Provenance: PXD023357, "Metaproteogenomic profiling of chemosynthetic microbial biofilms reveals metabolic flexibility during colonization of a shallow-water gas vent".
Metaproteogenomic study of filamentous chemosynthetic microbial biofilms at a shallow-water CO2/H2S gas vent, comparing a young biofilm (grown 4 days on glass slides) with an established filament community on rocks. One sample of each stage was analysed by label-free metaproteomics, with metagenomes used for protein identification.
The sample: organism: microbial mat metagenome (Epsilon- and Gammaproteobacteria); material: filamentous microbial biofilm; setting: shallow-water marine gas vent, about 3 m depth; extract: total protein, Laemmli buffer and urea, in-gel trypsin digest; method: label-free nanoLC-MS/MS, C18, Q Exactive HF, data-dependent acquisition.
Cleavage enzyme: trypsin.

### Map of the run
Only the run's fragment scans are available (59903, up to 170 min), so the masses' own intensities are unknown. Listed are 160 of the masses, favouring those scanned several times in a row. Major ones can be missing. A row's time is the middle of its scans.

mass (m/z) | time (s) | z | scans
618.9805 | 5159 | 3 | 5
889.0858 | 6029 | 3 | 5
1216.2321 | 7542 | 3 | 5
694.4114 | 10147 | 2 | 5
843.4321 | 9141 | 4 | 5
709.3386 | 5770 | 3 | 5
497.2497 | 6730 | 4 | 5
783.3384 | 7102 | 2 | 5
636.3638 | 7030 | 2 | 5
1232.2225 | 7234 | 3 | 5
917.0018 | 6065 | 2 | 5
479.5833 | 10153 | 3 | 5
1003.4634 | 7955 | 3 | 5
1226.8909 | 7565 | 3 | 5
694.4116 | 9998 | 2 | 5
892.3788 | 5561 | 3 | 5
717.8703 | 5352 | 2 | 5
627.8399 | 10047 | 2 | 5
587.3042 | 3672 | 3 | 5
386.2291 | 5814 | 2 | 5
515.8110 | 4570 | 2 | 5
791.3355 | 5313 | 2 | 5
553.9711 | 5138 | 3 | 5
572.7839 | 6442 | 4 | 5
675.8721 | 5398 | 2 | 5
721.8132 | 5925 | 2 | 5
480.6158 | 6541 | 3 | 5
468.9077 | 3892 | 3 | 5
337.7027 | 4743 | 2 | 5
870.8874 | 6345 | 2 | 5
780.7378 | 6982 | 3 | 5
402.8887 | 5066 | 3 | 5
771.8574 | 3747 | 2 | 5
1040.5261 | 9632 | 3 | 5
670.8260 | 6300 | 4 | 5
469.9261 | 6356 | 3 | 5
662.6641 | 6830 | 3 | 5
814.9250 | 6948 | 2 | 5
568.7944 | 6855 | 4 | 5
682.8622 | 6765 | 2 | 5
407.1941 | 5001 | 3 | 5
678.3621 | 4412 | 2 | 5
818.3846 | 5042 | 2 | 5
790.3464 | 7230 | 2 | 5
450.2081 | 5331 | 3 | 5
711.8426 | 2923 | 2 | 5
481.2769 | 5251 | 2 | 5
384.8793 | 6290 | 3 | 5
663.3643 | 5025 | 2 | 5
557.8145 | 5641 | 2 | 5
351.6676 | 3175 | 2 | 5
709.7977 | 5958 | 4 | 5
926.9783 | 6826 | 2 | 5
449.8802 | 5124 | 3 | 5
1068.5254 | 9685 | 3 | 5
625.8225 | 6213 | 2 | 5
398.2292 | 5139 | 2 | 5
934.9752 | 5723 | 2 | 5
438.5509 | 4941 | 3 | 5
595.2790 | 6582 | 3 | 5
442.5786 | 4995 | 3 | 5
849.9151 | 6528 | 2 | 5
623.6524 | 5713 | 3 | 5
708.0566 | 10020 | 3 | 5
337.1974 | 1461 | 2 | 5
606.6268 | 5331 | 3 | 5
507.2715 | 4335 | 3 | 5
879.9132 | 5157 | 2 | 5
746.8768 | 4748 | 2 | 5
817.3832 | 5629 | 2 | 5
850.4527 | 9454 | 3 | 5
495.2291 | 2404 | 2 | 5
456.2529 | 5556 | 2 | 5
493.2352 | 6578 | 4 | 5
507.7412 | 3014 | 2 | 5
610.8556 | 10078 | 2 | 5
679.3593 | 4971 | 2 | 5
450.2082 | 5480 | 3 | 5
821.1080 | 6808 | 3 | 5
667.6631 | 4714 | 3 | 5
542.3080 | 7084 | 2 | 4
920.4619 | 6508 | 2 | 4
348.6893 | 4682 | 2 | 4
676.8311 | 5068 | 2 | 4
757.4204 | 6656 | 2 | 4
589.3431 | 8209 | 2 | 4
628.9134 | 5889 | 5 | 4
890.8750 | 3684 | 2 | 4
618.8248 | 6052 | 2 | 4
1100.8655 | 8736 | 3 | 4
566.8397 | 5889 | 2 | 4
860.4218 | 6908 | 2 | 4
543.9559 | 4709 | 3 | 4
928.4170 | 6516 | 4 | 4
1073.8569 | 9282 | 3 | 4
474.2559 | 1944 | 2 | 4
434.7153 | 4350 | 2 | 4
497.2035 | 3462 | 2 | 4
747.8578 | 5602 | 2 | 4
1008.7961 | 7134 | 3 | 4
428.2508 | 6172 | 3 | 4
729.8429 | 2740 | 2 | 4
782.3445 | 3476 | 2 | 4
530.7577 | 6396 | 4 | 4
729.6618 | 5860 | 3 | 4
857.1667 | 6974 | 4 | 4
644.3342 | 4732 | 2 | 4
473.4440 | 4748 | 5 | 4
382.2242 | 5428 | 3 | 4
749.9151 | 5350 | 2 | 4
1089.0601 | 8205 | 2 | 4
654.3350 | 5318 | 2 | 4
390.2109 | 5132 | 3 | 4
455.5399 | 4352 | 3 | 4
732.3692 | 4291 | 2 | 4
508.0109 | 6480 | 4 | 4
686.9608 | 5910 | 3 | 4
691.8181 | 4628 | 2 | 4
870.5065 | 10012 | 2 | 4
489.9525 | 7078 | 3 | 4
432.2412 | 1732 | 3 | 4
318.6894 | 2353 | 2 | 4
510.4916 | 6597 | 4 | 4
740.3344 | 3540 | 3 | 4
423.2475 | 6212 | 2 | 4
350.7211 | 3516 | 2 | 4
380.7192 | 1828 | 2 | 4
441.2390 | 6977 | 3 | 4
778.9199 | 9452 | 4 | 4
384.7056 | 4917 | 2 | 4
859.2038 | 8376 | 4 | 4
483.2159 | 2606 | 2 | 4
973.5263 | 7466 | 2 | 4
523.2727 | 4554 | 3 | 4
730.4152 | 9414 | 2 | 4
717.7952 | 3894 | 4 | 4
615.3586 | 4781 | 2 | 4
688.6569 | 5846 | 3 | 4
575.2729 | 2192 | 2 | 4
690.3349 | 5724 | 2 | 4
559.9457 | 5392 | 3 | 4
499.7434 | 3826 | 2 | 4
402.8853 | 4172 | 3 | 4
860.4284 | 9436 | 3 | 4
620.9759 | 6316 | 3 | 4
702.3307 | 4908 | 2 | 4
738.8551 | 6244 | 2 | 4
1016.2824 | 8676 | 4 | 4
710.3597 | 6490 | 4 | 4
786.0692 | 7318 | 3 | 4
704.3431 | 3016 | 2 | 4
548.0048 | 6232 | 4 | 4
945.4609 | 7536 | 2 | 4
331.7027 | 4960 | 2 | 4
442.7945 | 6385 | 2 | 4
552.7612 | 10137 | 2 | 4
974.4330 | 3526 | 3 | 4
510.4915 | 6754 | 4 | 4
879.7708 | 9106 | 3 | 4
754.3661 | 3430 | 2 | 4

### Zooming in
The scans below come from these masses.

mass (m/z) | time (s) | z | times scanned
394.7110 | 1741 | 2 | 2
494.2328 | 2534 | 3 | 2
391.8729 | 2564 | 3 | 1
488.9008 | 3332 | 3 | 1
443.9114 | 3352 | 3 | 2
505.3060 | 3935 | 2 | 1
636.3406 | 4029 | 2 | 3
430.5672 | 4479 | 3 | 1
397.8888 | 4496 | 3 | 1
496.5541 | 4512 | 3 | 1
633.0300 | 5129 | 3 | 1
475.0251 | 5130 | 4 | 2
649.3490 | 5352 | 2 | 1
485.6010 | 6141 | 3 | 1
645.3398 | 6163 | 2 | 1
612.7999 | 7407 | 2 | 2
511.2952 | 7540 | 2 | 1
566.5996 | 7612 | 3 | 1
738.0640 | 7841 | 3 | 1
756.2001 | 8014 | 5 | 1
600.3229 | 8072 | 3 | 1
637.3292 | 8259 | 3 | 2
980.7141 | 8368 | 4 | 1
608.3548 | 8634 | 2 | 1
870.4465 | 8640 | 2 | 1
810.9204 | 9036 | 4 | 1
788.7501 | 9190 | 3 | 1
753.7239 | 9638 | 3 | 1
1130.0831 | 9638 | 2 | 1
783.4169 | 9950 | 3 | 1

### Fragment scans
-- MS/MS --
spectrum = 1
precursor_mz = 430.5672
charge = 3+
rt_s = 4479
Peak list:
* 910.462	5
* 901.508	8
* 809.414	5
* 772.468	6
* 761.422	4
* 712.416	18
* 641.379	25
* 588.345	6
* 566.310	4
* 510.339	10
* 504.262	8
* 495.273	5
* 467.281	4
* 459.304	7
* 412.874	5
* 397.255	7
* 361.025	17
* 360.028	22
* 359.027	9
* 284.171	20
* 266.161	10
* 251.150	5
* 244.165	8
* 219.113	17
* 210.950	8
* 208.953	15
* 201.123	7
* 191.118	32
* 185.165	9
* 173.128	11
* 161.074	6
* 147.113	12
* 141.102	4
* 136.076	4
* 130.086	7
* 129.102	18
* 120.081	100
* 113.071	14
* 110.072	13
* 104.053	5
ID: GMTVEALEGVRK
Confidence: 0.90
Competing matches: none
Peak assignments: y1 +K = 147.113, y4 +GVR = 459.304, y5 +E = 588.345, y7 +AL = 772.468, y8 +E = 901.508, y1-H2O = 129.102, y1-NH3 = 130.086, a2 = 161.074, immonium M = 104.053

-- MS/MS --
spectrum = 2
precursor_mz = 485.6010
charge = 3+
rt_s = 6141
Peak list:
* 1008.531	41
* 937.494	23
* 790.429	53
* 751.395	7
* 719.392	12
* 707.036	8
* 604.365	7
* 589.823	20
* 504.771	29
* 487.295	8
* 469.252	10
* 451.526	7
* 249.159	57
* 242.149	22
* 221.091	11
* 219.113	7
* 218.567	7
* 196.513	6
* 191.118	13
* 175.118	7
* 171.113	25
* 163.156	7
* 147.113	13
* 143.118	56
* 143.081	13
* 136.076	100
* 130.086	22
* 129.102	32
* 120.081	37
ID: IYGIAFADKESLK
Confidence: 0.99
Competing matches: none
Peak assignments: y1 +K = 147.113, y5 = 604.365, y6 +D = 719.392, y7 +A = 790.429, y8 +F = 937.494, y8^2 = 469.252, y9 +A = 1008.531, y9^2 = 504.771, y11^2 +GI = 589.823, y1-H2O = 129.102, y1-NH3 = 130.086, a2 = 249.159, int GI-CO = 143.118, int GI = 171.113, int AF-CO = 191.118, int AF = 219.113, int YG = 221.091, int GIA = 242.149, immonium F = 120.081, immonium Y = 136.076

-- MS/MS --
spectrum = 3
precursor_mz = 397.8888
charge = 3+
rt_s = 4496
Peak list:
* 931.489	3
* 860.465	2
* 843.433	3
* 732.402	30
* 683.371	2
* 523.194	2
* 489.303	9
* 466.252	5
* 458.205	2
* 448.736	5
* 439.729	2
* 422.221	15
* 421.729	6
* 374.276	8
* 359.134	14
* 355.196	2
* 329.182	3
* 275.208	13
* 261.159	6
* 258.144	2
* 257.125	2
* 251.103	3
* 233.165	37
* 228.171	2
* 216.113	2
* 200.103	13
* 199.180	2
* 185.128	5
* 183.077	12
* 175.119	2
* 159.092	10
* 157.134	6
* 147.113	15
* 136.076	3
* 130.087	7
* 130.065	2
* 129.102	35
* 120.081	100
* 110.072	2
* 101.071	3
ID: FIAQGWDVKK
Confidence: 0.50
Competing matches: FLAQGWDVKK - 0.50
The I/L forms fit the peaks equally well.
Peak assignments (top candidate): y1 +K = 147.113, y2 +K = 275.208, y3 +V = 374.276, y4 +D = 489.303, y6 +GW = 732.402, y7 +Q = 860.465, y8^2 +A = 466.252, b2 +FI = 261.159, y1-H2O = 129.102, y1-NH3 = 130.087, y7-NH3 = 843.433, y7-H2O^2 = 421.729, y7-NH3^2 = 422.221, a2 = 233.165, int IA-CO = 157.134, int IA = 185.128, int AQ = 200.103, int VK = 228.171, int AQG = 257.125, int GWD = 359.134, int GWDV = 458.205, immonium Q = 101.071, immonium F = 120.081, immonium W = 159.092

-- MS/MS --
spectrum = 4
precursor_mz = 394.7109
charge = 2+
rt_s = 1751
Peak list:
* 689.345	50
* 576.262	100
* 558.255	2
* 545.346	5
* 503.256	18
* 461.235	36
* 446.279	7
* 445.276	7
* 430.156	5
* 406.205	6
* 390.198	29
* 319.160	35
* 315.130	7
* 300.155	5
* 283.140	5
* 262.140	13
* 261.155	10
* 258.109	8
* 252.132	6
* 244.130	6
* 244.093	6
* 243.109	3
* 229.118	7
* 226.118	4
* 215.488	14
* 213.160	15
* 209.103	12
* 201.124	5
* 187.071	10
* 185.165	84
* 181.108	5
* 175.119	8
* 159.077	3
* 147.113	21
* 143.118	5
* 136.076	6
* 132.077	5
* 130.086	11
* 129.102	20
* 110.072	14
ID: VLDAAGDK
Confidence: 0.99
Competing matches: none
Peak assignments: y1 +K = 147.113, y2 +D = 262.140, y3 +G = 319.160, y4 +A = 390.198, y5 +A = 461.235, y6 +D = 576.262, y7 +L = 689.345, b2 +VL = 213.160, y1-H2O = 129.102, y1-NH3 = 130.086, y2-H2O = 244.130, y6-H2O = 558.255, a2 = 185.165, int DA-CO = 159.077, int DA = 187.071, int LD-CO = 201.124, int LD = 229.118, int AGD = 244.093, int DAA = 258.109, int LDA = 300.155, int DAAG = 315.130

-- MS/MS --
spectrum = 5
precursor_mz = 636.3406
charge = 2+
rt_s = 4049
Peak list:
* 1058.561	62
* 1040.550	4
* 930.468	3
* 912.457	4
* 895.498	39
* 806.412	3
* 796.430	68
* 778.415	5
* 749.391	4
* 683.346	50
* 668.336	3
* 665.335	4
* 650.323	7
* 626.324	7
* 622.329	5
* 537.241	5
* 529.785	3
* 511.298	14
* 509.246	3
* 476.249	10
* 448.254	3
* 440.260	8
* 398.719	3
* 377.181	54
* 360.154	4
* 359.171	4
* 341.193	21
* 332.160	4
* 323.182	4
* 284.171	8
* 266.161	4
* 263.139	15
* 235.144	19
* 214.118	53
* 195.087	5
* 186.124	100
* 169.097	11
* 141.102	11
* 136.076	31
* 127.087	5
ID: NVYVIGDAVGHK
Confidence: 0.99
Competing matches: none
Peak assignments: y2 +HK = 284.171, y3 +G = 341.193, y4 +V = 440.260, y5 +A = 511.298, y6 +D = 626.324, y7 +G = 683.346, y8 +I = 796.430, y8^2 = 398.719, y9 +V = 895.498, y9^2 = 448.254, y10 +Y = 1058.561, y10^2 = 529.785, b2 +NV = 214.118, b3 +Y = 377.181, b4 +V = 476.249, y2-H2O = 266.161, y3-H2O = 323.182, y7-H2O = 665.335, y8-H2O = 778.415, y10-H2O = 1040.550, b3-H2O = 359.171, b3-NH3 = 360.154, a2 = 186.124, int GH = 195.087, int VY-CO = 235.144, int VY = 263.139, immonium Y = 136.076

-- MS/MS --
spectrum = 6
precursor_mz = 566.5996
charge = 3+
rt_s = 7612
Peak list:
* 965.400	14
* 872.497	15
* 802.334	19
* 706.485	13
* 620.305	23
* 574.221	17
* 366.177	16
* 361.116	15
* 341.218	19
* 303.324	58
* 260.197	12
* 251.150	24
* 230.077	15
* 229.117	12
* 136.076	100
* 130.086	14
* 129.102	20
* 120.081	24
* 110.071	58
ID: DLHYSADYIDNMLK
Confidence: 0.90
Competing matches: none
Peak assignments: y2 +LK = 260.197, y5 +DNM = 620.305, b2 +DL = 229.117, b3 +H = 366.177, b7 = 802.334, b8 +Y = 965.400, y1-H2O = 129.102, y1-NH3 = 130.086, int DN = 230.077, int LH = 251.150, int DNM = 361.116, immonium H = 110.071, immonium Y = 136.076

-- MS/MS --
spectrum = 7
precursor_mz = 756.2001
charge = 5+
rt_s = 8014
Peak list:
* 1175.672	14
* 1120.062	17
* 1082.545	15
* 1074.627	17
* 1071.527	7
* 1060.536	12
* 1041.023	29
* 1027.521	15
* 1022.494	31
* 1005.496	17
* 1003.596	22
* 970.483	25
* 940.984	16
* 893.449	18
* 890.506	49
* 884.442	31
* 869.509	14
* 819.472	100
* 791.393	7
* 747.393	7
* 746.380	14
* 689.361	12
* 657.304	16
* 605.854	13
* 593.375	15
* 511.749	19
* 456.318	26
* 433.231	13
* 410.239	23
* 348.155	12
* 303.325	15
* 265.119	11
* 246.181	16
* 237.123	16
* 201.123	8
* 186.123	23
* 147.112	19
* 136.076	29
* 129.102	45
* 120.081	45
ID: LGNKFEGFEVFTTRPDTIQGVTYTALAPEHPIVK via the M+1 peak
Confidence: 0.90
Competing matches: none
Peak assignments: y1 +K = 147.112, y2 +V = 246.181, y4 +PI = 456.318, y5 +H = 593.375, y7 +PE = 819.472, y7^2 = 410.239, y8 +A = 890.506, y9 +L = 1003.596, y10 +A = 1074.627, y11 +T = 1175.672, b6 = 689.361, b7 +G = 746.380, b8 +F = 893.449, b9 +E = 1022.494, b9^2 = 511.749, b17^2 = 970.483, y1-H2O = 129.102, b19-NH3^2 = 1082.545, int VT = 201.123, int TY-CO = 237.123, int TY = 265.119, immonium F = 120.081, immonium Y = 136.076

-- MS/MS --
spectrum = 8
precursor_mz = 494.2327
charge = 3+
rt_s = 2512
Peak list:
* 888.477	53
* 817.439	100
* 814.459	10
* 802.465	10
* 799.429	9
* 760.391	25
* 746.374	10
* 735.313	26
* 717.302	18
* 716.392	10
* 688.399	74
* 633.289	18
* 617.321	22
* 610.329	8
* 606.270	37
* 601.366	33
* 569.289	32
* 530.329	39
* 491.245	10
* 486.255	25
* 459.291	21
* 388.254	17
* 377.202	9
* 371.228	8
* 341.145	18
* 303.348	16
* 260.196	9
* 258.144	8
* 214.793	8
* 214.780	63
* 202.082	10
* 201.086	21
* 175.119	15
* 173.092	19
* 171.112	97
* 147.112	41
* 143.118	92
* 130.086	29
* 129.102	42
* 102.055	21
ID: KLDEM(+15.99)LEDNTEK
Confidence: 0.99
Competing matches: none
Peak assignments: y1 +K = 147.112, y3 +TE = 377.202, y4 +N = 491.245, y5 +D = 606.270, y6 +E = 735.313, b4 = 486.255, b5 +M(+15.99) = 633.289, b6 +L = 746.374, y1-H2O = 129.102, y1-NH3 = 130.086, y2-H2O = 258.144, y6-H2O = 717.302, b5-CH4SO = 569.289, immonium E = 102.055
Another precursor seems to contribute: VAESAAAQLK/2 at m/z 494.28, with b2 = 171.112, y2 = 260.196, y3 = 388.254, y4 = 459.291, y5 = 530.329, y6 = 601.366, y7 = 688.399, y8 = 817.439, y9 = 888.477

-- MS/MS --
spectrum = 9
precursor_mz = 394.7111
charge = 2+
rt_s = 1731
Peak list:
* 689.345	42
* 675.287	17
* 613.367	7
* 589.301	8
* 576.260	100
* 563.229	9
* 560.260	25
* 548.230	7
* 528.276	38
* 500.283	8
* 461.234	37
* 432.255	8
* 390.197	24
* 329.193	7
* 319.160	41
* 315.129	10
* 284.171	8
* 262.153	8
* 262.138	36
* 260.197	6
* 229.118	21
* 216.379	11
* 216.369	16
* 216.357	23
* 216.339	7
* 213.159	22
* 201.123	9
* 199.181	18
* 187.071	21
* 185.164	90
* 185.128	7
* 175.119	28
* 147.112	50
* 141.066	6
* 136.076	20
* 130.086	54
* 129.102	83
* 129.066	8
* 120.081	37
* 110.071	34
The same precursor as scan 4 and at about the same time. Recurring here: that scan's b2, y1, y2, y3, y4, y5, y6 and y7.
ID: VLDAAGDK
Confidence: 0.99
Competing matches: none
Peak assignments: y1 +K = 147.112, y2 +D = 262.138, y3 +G = 319.160, y4 +A = 390.197, y5 +A = 461.234, y6 +D = 576.260, y7 +L = 689.345, b2 +VL = 213.159, y1-H2O = 129.102, y1-NH3 = 130.086, a2 = 185.164, int AG = 129.066, int DA = 187.071, int LD-CO = 201.123, int LD = 229.118, int DAAG = 315.129

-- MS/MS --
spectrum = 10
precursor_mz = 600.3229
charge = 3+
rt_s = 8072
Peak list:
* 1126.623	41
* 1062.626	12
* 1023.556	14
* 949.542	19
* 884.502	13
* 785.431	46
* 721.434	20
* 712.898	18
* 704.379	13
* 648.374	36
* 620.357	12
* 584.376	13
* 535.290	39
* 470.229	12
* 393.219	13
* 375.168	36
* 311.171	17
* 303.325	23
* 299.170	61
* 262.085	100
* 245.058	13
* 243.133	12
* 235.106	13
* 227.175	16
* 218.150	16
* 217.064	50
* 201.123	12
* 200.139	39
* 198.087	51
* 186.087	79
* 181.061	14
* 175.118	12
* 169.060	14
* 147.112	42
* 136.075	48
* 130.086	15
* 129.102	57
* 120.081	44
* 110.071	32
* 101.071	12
ID: M(+15.99)NIGQILEVHLGM(+15.99)IAK
Confidence: 0.99
Competing matches: none
Peak assignments: y1 +K = 147.112, y2 +A = 218.150, y5 +GM(+15.99)I = 535.290, y6 +L = 648.374, y7 +H = 785.431, y7^2 = 393.219, y8 +V = 884.502, y10 +LE = 1126.623, y11^2 +I = 620.357, y13^2 +GQ = 712.898, b2 +M(+15.99)N = 262.085, b3 +I = 375.168, y1-H2O = 129.102, y1-NH3 = 130.086, y2-H2O = 200.139, y2-NH3 = 201.123, y6-CH4SO = 584.376, y7-CH4SO = 721.434, y9-CH4SO = 949.542, y10-CH4SO = 1062.626, y13-NH3^2 = 704.379, b2-CH4SO = 198.087, b2-NH3 = 245.058, b3-CH4SO = 311.171, int GQ = 186.087, int IL = 227.175, int LE = 243.133, int IGQ = 299.170, immonium Q = 101.071, immonium H = 110.071

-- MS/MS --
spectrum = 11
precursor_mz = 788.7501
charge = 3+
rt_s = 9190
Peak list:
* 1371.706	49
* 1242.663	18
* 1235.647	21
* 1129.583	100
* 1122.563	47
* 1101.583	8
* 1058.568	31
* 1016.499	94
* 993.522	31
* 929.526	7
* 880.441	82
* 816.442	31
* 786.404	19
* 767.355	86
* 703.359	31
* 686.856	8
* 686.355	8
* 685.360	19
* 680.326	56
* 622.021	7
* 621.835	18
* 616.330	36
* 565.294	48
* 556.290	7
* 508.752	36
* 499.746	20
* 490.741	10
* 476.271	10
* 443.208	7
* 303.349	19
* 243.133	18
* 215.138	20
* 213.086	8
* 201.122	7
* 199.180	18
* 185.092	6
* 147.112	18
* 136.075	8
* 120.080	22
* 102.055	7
ID: ARQESITTELIEIISGM(+15.99)ESLK
Confidence: 0.99
Competing matches: none
Peak assignments: y1 +K = 147.112, y4 +ESL = 476.271, y6 +GM(+15.99) = 680.326, y7 +S = 767.355, y8 +I = 880.441, y9 +I = 993.522, y10 +E = 1122.563, y11 +I = 1235.647, b6 = 685.360, b7 +T = 786.404, b9 +TE = 1016.499, b9^2 = 508.752, b10 +L = 1129.583, b10^2 = 565.294, b11 +I = 1242.663, b11^2 = 621.835, b12 +E = 1371.706, b12^2 = 686.355, y6-CH4SO = 616.330, y7-CH4SO = 703.359, y8-CH4SO = 816.442, y9-CH4SO = 929.526, y10-CH4SO = 1058.568, b9-H2O^2 = 499.746, b10-H2O^2 = 556.290, a10 = 1101.583, int SI = 201.122, int IT = 215.138, int EL = 243.133, immonium E = 102.055, b12^2 iso1 = 686.856

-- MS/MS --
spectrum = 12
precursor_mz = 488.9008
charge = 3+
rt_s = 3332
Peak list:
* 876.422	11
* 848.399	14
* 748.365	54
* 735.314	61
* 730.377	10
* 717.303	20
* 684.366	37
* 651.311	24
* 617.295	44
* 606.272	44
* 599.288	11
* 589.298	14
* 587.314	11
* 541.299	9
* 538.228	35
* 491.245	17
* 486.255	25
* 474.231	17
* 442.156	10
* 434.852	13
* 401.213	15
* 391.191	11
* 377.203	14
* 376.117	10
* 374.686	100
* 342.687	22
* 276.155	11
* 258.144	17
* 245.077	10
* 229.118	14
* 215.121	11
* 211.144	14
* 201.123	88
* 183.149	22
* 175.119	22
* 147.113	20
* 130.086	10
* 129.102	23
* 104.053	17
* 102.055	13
Against scan 8, this peptide measures about 16.00 Da lighter. The peaks in common include that scan's b4, y1, y3, y4, y5 and y6. Shifted by that mass: scan 8's b5 to 617.295, b6 to 730.377.
ID: KLDEMLEDNTEK
Confidence: 0.99
Competing matches: none
Peak assignments: y1 +K = 147.113, y2 +E = 276.155, y3 +T = 377.203, y4 +N = 491.245, y5 +D = 606.272, y6 +E = 735.314, y7 +L = 848.399, b4 = 486.255, b5 +M = 617.295, b6 +L = 730.377, y1-H2O = 129.102, y1-NH3 = 130.086, y2-H2O = 258.144, y6-H2O = 717.303, b5-H2O = 599.288, a5 = 589.298, int DEM = 376.117, immonium E = 102.055, immonium M = 104.053

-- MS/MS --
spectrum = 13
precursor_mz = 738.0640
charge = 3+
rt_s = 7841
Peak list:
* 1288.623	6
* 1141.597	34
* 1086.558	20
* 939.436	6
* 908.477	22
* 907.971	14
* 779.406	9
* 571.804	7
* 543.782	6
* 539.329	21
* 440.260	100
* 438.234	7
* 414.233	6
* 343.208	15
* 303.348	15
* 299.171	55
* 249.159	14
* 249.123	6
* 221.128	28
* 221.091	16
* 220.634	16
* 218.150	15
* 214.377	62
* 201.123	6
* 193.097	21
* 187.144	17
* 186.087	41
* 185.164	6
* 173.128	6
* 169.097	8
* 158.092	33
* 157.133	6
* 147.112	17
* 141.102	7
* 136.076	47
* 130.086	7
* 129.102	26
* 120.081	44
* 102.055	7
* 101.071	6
ID: NAIVGSIGVIM(+15.99)PHYNLGELAK
Confidence: 0.90
Competing matches: none
Peak assignments: y1 +K = 147.112, y2 +A = 218.150, y10 = 1141.597, y11 +M(+15.99) = 1288.623, y14^2 +GVI = 779.406, y17^2 +GSI = 907.971, b2 +NA = 186.087, b3 +I = 299.171, y1-H2O = 129.102, y1-NH3 = 130.086, y2-NH3 = 201.123, b5-NH3 = 438.234, a2 = 158.092, immonium E = 102.055, immonium Y = 136.076, y17^2 iso1 = 908.477

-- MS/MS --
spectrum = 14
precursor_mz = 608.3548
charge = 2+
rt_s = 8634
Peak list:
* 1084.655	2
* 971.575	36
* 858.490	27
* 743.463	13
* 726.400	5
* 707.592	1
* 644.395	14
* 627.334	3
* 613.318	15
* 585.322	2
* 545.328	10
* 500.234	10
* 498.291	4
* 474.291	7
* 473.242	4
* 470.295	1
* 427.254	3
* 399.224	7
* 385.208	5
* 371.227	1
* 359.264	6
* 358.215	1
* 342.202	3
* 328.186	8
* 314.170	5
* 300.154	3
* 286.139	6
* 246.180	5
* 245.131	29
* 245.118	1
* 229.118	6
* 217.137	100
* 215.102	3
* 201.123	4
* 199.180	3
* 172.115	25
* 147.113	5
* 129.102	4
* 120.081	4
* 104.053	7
ID: unidentified

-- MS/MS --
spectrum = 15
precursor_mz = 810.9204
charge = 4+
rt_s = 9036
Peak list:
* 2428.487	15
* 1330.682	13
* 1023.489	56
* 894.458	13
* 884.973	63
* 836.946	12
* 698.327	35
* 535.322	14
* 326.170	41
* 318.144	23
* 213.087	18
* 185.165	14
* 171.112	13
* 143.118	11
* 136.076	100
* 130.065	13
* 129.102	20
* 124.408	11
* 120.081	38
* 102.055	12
ID: NITHTMPVEYATLPDLLC(+57.02)SANLHILFQK via the M+1 peak
Confidence: 0.60
Competing matches: another sequence or form - 0.40
Peak assignments: y4 = 535.322, y11 = 1330.682, y15^2 = 884.973, b6 = 698.327, b9 +PVE = 1023.489, y1-H2O = 129.102, int PD = 213.087, int PVE = 326.170, immonium E = 102.055, immonium F = 120.081, immonium Y = 136.076

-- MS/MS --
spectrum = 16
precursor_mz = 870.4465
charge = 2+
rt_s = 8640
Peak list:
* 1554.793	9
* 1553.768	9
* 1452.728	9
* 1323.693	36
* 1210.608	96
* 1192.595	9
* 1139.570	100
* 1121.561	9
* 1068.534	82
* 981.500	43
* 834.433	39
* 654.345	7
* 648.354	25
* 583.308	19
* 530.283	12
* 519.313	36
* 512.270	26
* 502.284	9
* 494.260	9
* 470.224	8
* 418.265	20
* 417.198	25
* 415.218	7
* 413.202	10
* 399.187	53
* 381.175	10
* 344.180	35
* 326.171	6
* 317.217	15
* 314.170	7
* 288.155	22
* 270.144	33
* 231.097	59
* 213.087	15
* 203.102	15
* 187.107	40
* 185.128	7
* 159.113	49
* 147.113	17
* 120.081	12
ID: SIGELTASFWETTGLK
Confidence: 0.65
Competing matches: SIGELATSFWETTGLK - 0.05; another sequence or form - 0.30
The peaks leave doubt about the order of one residue pair.
Peak assignments (top candidate): y1 +K = 147.113, y3 +GL = 317.217, y4 +T = 418.265, y5 +T = 519.313, y6 +E = 648.354, y7 +W = 834.433, y8 +F = 981.500, y9 +S = 1068.534, y10 +A = 1139.570, y5-NH3 = 502.284, y10-H2O = 1121.561, b6-H2O = 583.308, b7-H2O = 654.345, int TT = 203.102, int ET-H2O = 213.087, int ET = 231.097, int ELT-H2O = 326.171, int ELT = 344.180, int ELTA = 415.218, immonium F = 120.081

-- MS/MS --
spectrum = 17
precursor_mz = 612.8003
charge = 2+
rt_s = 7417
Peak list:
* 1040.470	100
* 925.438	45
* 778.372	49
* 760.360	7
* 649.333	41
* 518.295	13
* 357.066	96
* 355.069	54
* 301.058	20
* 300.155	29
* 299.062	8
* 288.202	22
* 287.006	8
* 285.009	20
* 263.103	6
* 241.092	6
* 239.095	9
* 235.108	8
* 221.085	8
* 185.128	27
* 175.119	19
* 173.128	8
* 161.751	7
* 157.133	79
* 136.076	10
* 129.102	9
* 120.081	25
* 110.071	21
ID: ALDFEMTELR
Confidence: 0.99
Competing matches: none
Peak assignments: y1 +R = 175.119, y2 +L = 288.202, y4 +TE = 518.295, y5 +M = 649.333, y6 +E = 778.372, y7 +F = 925.438, y8 +D = 1040.470, b2 +AL = 185.128, b3 +D = 300.155, y6-H2O = 760.360, a2 = 157.133, int DF-CO = 235.108, int DF = 263.103, immonium F = 120.081

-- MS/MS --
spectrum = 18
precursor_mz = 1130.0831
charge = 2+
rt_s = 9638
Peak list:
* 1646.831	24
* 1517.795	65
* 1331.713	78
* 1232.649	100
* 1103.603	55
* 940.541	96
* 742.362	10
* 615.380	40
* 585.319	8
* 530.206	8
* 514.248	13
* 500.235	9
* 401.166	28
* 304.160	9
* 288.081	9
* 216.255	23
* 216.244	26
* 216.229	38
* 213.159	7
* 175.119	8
ID: unassigned

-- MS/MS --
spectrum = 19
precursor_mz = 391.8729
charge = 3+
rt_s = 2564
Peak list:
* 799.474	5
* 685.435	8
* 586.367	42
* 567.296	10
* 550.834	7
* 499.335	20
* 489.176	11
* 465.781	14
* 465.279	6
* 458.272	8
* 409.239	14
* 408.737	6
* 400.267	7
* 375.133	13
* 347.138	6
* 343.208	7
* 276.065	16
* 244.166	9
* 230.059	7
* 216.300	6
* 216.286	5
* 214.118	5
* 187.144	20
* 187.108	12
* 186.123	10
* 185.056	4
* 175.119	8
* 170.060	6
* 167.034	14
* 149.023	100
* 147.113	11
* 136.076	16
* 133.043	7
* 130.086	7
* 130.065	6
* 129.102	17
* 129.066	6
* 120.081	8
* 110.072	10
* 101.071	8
ID: C(+57.02)DVNVSVRPK
Confidence: 0.99
Competing matches: none
Peak assignments: y1 +K = 147.113, y2 +P = 244.166, y3 +R = 400.267, y4 +V = 499.335, y5 +S = 586.367, y6 +V = 685.435, y7 +N = 799.474, b2 +C(+57.02)D = 276.065, b3 +V = 375.133, b4 +N = 489.176, y1-H2O = 129.102, y1-NH3 = 130.086, a1 = 133.043, a3 = 347.138, int SVR = 343.208

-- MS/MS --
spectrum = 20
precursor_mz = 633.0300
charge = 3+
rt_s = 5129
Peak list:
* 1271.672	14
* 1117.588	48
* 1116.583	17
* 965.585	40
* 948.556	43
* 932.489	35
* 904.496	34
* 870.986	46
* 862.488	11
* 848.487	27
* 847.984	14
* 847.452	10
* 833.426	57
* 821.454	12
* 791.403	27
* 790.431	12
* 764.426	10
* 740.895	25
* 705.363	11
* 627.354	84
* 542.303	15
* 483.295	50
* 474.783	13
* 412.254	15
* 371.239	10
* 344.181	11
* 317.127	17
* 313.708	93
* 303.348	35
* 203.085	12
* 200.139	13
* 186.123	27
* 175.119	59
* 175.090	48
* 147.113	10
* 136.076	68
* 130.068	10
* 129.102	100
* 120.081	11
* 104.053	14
ID: RVGGATYQVPIEVRPVR
Confidence: 0.99
Competing matches: none
Peak assignments: y1 +R = 175.119, y3 +PV = 371.239, y3^2 = 186.123, y5^2 +VR = 313.708, y8 +PIE = 965.585, y8^2 = 483.295, y13^2 = 764.426, y15^2 +GG = 821.454, y16^2 +V = 870.986, b6 = 542.303, b7 +Y = 705.363, b8 +Q = 833.426, b9 +V = 932.489, b12 +PIE = 1271.672, y8-NH3 = 948.556, y8-NH3^2 = 474.783, b2-NH3^2 = 120.081, b7-H2O^2 = 344.181, a9 = 904.496, precursor-NH3^3 = 627.354, immonium Y = 136.076

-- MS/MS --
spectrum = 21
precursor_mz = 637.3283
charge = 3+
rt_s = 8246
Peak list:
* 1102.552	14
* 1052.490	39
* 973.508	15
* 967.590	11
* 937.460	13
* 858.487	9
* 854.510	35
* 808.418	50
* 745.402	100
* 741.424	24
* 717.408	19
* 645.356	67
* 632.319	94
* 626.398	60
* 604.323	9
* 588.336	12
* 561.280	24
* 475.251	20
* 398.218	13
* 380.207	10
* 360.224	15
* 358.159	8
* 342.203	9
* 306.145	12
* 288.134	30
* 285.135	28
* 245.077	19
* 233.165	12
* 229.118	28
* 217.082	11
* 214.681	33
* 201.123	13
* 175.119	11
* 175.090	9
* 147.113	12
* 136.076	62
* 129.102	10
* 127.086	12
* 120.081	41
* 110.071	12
ID: HFLYAIIDEYGLDNVK
Confidence: 0.99
Competing matches: none
Peak assignments: y1 +K = 147.113, y3 +NV = 360.224, y4 +D = 475.251, y5 +L = 588.336, y6 +G = 645.356, y7 +Y = 808.418, y8 +E = 937.460, y9 +D = 1052.490, b2 +HF = 285.135, b3 +L = 398.218, b4 +Y = 561.280, b5 +A = 632.319, b6 +I = 745.402, b7 +I = 858.487, b8 +D = 973.508, b9 +E = 1102.552, y1-H2O = 129.102, b3-H2O = 380.207, a5 = 604.323, a6 = 717.408, int ID-CO = 201.123, int DE-CO = 217.082, int ID = 229.118, int DE = 245.077, int IID = 342.203, int IDE = 358.159, immonium H = 110.071, immonium F = 120.081, immonium Y = 136.076

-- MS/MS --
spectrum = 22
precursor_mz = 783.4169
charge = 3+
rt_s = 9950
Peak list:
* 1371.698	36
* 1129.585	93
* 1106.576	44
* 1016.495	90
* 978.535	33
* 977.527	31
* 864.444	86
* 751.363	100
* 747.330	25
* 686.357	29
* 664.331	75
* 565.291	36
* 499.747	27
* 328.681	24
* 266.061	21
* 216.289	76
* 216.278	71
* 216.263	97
Compared with scan 11, the neutral mass is about 16.00 Da lighter. The peaks in common include scan 11's b9, b10, b10^2, b12 and b12^2. Moved by the same mass: that scan's y6 to 664.331, y7 to 751.363, y8 to 864.444, y9 to 977.527, y10 to 1106.576.
ID: ARQESITTELIEIISGMESLK
Confidence: 0.90
Competing matches: none
Peak assignments: y6 = 664.331, y7 +S = 751.363, y8 +I = 864.444, y9 +I = 977.527, y10 +E = 1106.576, b9 = 1016.495, b10 +L = 1129.585, b10^2 = 565.291, b12 +IE = 1371.698, b12^2 = 686.357, b9-H2O^2 = 499.747, y9 iso1 = 978.535

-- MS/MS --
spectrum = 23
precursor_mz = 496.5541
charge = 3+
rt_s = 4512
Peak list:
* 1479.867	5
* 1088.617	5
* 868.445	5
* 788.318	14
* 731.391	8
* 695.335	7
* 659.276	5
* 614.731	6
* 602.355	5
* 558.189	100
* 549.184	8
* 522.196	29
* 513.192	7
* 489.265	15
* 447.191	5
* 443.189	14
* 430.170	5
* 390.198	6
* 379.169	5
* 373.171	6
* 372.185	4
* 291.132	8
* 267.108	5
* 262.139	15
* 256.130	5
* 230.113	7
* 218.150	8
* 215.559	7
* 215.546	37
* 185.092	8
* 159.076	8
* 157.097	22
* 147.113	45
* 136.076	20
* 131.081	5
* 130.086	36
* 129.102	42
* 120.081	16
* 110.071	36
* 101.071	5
ID: no confident match

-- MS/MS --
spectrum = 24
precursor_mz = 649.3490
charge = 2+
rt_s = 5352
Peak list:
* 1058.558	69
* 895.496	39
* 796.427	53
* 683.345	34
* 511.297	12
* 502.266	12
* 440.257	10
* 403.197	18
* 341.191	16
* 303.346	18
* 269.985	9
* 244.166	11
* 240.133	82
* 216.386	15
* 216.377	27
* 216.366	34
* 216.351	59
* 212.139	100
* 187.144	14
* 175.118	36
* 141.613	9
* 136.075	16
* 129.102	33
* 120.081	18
Against scan 5, the neutral mass is about 26.02 Da heavier. Shared peaks include that scan's y3, y4, y5, y7, y8, y9 and y10. Moved by the same mass: that scan's b2 to 240.133, b3 to 403.197, b4 to 502.266.
ID: (+26.02)-NVYVIGDAVGHK
Confidence: 0.80
Competing matches: another sequence or form - 0.20
Peak assignments: y3 +GHK = 341.191, y4 +V = 440.257, y5 +A = 511.297, y7 +GD = 683.345, y8 +I = 796.427, y9 +V = 895.496, y10 +Y = 1058.558, b2 +(+26.02)-NV = 240.133, b3 +Y = 403.197, b4 +V = 502.266, y1-H2O = 129.102, a2 = 212.139, immonium Y = 136.075

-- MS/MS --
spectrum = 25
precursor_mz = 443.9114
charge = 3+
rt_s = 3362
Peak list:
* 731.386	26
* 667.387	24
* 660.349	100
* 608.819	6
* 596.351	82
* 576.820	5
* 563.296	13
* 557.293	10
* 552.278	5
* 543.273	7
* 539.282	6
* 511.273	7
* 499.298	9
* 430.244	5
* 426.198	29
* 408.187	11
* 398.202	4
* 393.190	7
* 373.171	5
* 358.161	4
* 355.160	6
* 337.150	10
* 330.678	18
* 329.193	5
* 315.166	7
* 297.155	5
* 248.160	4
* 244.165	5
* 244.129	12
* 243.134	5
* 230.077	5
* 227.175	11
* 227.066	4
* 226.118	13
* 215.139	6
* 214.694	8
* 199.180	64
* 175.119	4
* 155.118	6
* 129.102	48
ID: LLEDKAPGIM(+15.99)AR
Confidence: 0.99
Competing matches: none
Peak assignments: y1 +R = 175.119, y3 +M(+15.99)A = 393.190, y5 +GI = 563.296, y6 +P = 660.349, y6^2 = 330.678, y7 +A = 731.386, y8^2 +K = 430.244, y10^2 +ED = 552.278, y11^2 +L = 608.819, b2 +LL = 227.175, y3-CH4SO = 329.193, y5-CH4SO = 499.298, y6-CH4SO = 596.351, y7-CH4SO = 667.387, y10-H2O^2 = 543.273, y11-CH4SO^2 = 576.820, a2 = 199.180, int LE-CO = 215.139, int APG = 226.118, int LE = 243.134, int DK = 244.129, int DKA = 315.166, int EDK-H2O = 355.160, int LED = 358.161, int EDK = 373.171

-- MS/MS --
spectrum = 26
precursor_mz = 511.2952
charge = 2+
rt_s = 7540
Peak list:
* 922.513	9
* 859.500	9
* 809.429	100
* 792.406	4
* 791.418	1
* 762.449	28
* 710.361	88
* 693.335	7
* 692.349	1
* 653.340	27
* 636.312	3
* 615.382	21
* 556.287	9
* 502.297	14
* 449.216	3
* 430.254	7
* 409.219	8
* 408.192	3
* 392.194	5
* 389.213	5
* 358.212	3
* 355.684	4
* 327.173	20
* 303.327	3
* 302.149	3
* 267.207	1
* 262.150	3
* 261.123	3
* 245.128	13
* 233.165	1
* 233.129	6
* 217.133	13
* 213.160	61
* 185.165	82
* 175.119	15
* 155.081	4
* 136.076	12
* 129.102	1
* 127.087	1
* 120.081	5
ID: VLVGPFFSR
Confidence: 0.99
Competing matches: none
Peak assignments: y1 +R = 175.119, y2 +S = 262.150, y3 +F = 409.219, y4 +F = 556.287, y5 +P = 653.340, y5^2 = 327.173, y6 +G = 710.361, y6^2 = 355.684, y7 +V = 809.429, y8 +L = 922.513, b2 +VL = 213.160, y3-NH3 = 392.194, y5-NH3 = 636.312, y6-H2O = 692.349, y6-NH3 = 693.335, y7-H2O = 791.418, y7-NH3 = 792.406, a2 = 185.165, int GP-CO = 127.087, int GP = 155.081, int PF-CO = 217.133, int PF = 245.128, int GPF = 302.149, int GPFF = 449.216, immonium F = 120.081

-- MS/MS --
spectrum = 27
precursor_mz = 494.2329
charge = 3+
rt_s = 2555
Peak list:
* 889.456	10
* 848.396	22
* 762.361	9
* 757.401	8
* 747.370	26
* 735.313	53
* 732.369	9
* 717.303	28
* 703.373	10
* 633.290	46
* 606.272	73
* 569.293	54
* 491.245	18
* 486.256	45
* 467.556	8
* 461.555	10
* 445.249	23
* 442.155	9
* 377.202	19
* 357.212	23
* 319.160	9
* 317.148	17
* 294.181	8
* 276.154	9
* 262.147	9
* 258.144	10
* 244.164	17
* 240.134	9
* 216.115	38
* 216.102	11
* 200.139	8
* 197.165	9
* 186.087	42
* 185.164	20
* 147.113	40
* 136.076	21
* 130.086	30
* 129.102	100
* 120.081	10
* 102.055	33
Same precursor as scan 8. The peaks in common include that scan's b4, b5, y1, y3, y4, y5 and y6.
ID: KLDEM(+15.99)LEDNTEK
Confidence: 0.99
Competing matches: none
Peak assignments: y1 +K = 147.113, y2 +E = 276.154, y3 +T = 377.202, y4 +N = 491.245, y5 +D = 606.272, y6 +E = 735.313, y7 +L = 848.396, b3 +KLD = 357.212, b4 +E = 486.256, b5 +M(+15.99) = 633.290, b5^2 = 317.148, y1-H2O = 129.102, y1-NH3 = 130.086, y2-H2O = 258.144, y6-H2O = 717.303, b5-CH4SO = 569.293, immonium E = 102.055

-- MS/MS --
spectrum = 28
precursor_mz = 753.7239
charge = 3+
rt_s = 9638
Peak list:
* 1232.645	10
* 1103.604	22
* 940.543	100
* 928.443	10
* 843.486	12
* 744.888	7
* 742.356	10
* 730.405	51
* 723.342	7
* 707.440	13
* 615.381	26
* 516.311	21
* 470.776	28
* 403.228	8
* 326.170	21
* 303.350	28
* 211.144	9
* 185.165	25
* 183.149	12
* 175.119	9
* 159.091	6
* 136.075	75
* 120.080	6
ID: not identified

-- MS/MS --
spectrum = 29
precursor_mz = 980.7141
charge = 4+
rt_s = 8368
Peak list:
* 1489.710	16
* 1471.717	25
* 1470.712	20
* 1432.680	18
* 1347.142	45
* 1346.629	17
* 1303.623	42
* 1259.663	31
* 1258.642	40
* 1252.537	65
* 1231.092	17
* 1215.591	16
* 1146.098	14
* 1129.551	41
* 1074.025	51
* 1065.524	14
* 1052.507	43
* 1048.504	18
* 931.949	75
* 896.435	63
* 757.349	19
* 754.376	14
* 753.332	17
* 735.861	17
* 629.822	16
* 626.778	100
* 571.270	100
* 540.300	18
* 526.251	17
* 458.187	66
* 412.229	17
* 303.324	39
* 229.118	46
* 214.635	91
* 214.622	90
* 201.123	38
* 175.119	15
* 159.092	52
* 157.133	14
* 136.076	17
ID: DLDNIWWDGLSGSWQNAVAPSHPDPIAGNHAWHQK
Confidence: 0.90
Competing matches: none
Peak assignments: y3 +HQK = 412.229, y9 = 1048.504, y11 +PI = 1258.642, y11^2 = 629.822, y13 +PD = 1470.712, y13^2 = 735.861, y16^2 +PSH = 896.435, y17^2 +A = 931.949, y20^2 +NAV = 1074.025, y22^2 +WQ = 1231.092, y25^2 +SGS = 1346.629, b2 +DL = 229.118, b4 +DN = 458.187, b5 +I = 571.270, b6 +W = 757.349, y21-NH3^2 = 1129.551, a2 = 201.123, immonium W = 159.092, y25^2 iso1 = 1347.142, y13 iso1 = 1471.717

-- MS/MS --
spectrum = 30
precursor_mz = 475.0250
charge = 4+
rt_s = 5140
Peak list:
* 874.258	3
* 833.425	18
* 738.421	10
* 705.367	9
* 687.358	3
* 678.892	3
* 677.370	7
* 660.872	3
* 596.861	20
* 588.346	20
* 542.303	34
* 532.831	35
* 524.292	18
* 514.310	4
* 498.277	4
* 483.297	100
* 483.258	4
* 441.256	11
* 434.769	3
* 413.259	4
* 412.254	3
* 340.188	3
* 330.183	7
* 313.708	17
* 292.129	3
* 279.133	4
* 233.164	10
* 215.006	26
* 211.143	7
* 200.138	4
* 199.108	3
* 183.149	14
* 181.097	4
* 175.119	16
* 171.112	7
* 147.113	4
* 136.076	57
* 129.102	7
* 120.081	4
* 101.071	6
The same neutral mass as scan 20, at another charge and at about the same time. The peaks in common include scan 20's b6, b7, b8, y1, y5^2 and y8^2.
ID: RVGGATYQVPIEVRPVR
Confidence: 0.99
Competing matches: none
Peak assignments: y1 +R = 175.119, y5^2 = 313.708, y7^2 +IE = 434.769, y8^2 +P = 483.297, y9^2 +V = 532.831, y10^2 +Q = 596.861, b5 = 441.256, b6 +T = 542.303, b7 +Y = 705.367, b8 +Q = 833.425, y6-NH3 = 738.421, y10-NH3^2 = 588.346, b2-NH3^2 = 120.081, b6-H2O = 524.292, b7-H2O = 687.358, a5 = 413.259, a6 = 514.310, a7 = 677.370, int PI-CO = 183.149, int PI = 211.143, int YQ = 292.129, int PIE = 340.188, immonium Q = 101.071, immonium Y = 136.076

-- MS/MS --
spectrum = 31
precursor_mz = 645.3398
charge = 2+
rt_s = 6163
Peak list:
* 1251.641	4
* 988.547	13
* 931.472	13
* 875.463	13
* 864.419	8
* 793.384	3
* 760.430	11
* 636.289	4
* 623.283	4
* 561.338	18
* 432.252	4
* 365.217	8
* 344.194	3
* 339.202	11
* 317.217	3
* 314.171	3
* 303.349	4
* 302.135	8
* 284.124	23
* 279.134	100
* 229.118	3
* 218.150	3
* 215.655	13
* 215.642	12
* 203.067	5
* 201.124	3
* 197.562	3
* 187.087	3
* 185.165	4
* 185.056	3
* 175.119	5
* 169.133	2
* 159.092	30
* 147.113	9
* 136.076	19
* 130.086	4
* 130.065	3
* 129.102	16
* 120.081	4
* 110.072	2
ID: DSVLDAQPVFAK
Confidence: 0.99
Competing matches: none
Peak assignments: y1 +K = 147.113, y2 +A = 218.150, y3 +F = 365.217, y5 +PV = 561.338, y7 +AQ = 760.430, y8 +D = 875.463, y9 +L = 988.547, b2 +DS = 203.067, b3 +V = 302.135, y1-H2O = 129.102, y1-NH3 = 130.086, y2-NH3 = 201.124, b2-H2O = 185.056, b3-H2O = 284.124, int PVF = 344.194, immonium F = 120.081

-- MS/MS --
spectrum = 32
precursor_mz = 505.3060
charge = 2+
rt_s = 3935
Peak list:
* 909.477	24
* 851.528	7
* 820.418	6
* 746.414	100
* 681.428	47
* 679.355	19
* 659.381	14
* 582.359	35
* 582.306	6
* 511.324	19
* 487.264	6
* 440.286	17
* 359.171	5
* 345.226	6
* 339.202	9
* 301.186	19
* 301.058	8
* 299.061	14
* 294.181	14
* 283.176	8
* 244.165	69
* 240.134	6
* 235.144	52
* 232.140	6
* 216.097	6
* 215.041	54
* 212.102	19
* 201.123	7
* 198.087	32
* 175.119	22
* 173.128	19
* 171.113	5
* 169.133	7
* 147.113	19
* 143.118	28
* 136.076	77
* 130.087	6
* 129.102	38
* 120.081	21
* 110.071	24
ID: unassigned

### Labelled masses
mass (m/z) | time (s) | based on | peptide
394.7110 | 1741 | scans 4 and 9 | VLDAAGDK
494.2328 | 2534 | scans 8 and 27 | KLDEM(+15.99)LEDNTEK
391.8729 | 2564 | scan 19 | C(+57.02)DVNVSVRPK
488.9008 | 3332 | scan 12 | KLDEMLEDNTEK
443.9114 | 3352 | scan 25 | LLEDKAPGIM(+15.99)AR
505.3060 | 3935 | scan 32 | unknown
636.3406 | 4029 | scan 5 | NVYVIGDAVGHK
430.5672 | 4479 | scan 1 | GMTVEALEGVRK
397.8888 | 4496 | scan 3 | FIAQGWDVKK (I or L uncertain)
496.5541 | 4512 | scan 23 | unknown
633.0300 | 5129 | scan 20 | RVGGATYQVPIEVRPVR
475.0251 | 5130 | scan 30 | RVGGATYQVPIEVRPVR
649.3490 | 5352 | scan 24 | (+26.02)-NVYVIGDAVGHK (uncertain)
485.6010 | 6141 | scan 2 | IYGIAFADKESLK
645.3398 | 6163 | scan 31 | DSVLDAQPVFAK
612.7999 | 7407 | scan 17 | ALDFEMTELR
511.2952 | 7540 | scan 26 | VLVGPFFSR
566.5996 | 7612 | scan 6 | DLHYSADYIDNMLK
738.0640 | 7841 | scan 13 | NAIVGSIGVIM(+15.99)PHYNLGELAK
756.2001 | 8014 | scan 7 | LGNKFEGFEVFTTRPDTIQGVTYTALAPEHPIVK via the M+1 peak
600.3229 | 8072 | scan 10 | M(+15.99)NIGQILEVHLGM(+15.99)IAK
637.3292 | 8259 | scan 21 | HFLYAIIDEYGLDNVK
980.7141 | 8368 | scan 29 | DLDNIWWDGLSGSWQNAVAPSHPDPIAGNHAWHQK
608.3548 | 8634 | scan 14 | unknown
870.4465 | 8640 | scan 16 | SIGELTASFWETTGLK (uncertain)
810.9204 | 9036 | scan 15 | NITHTMPVEYATLPDLLC(+57.02)SANLHILFQK via the M+1 peak (uncertain)
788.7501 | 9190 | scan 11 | ARQESITTELIEIISGM(+15.99)ESLK
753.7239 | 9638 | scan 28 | unknown
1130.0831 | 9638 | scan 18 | unknown
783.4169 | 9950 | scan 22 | ARQESITTELIEIISGMESLK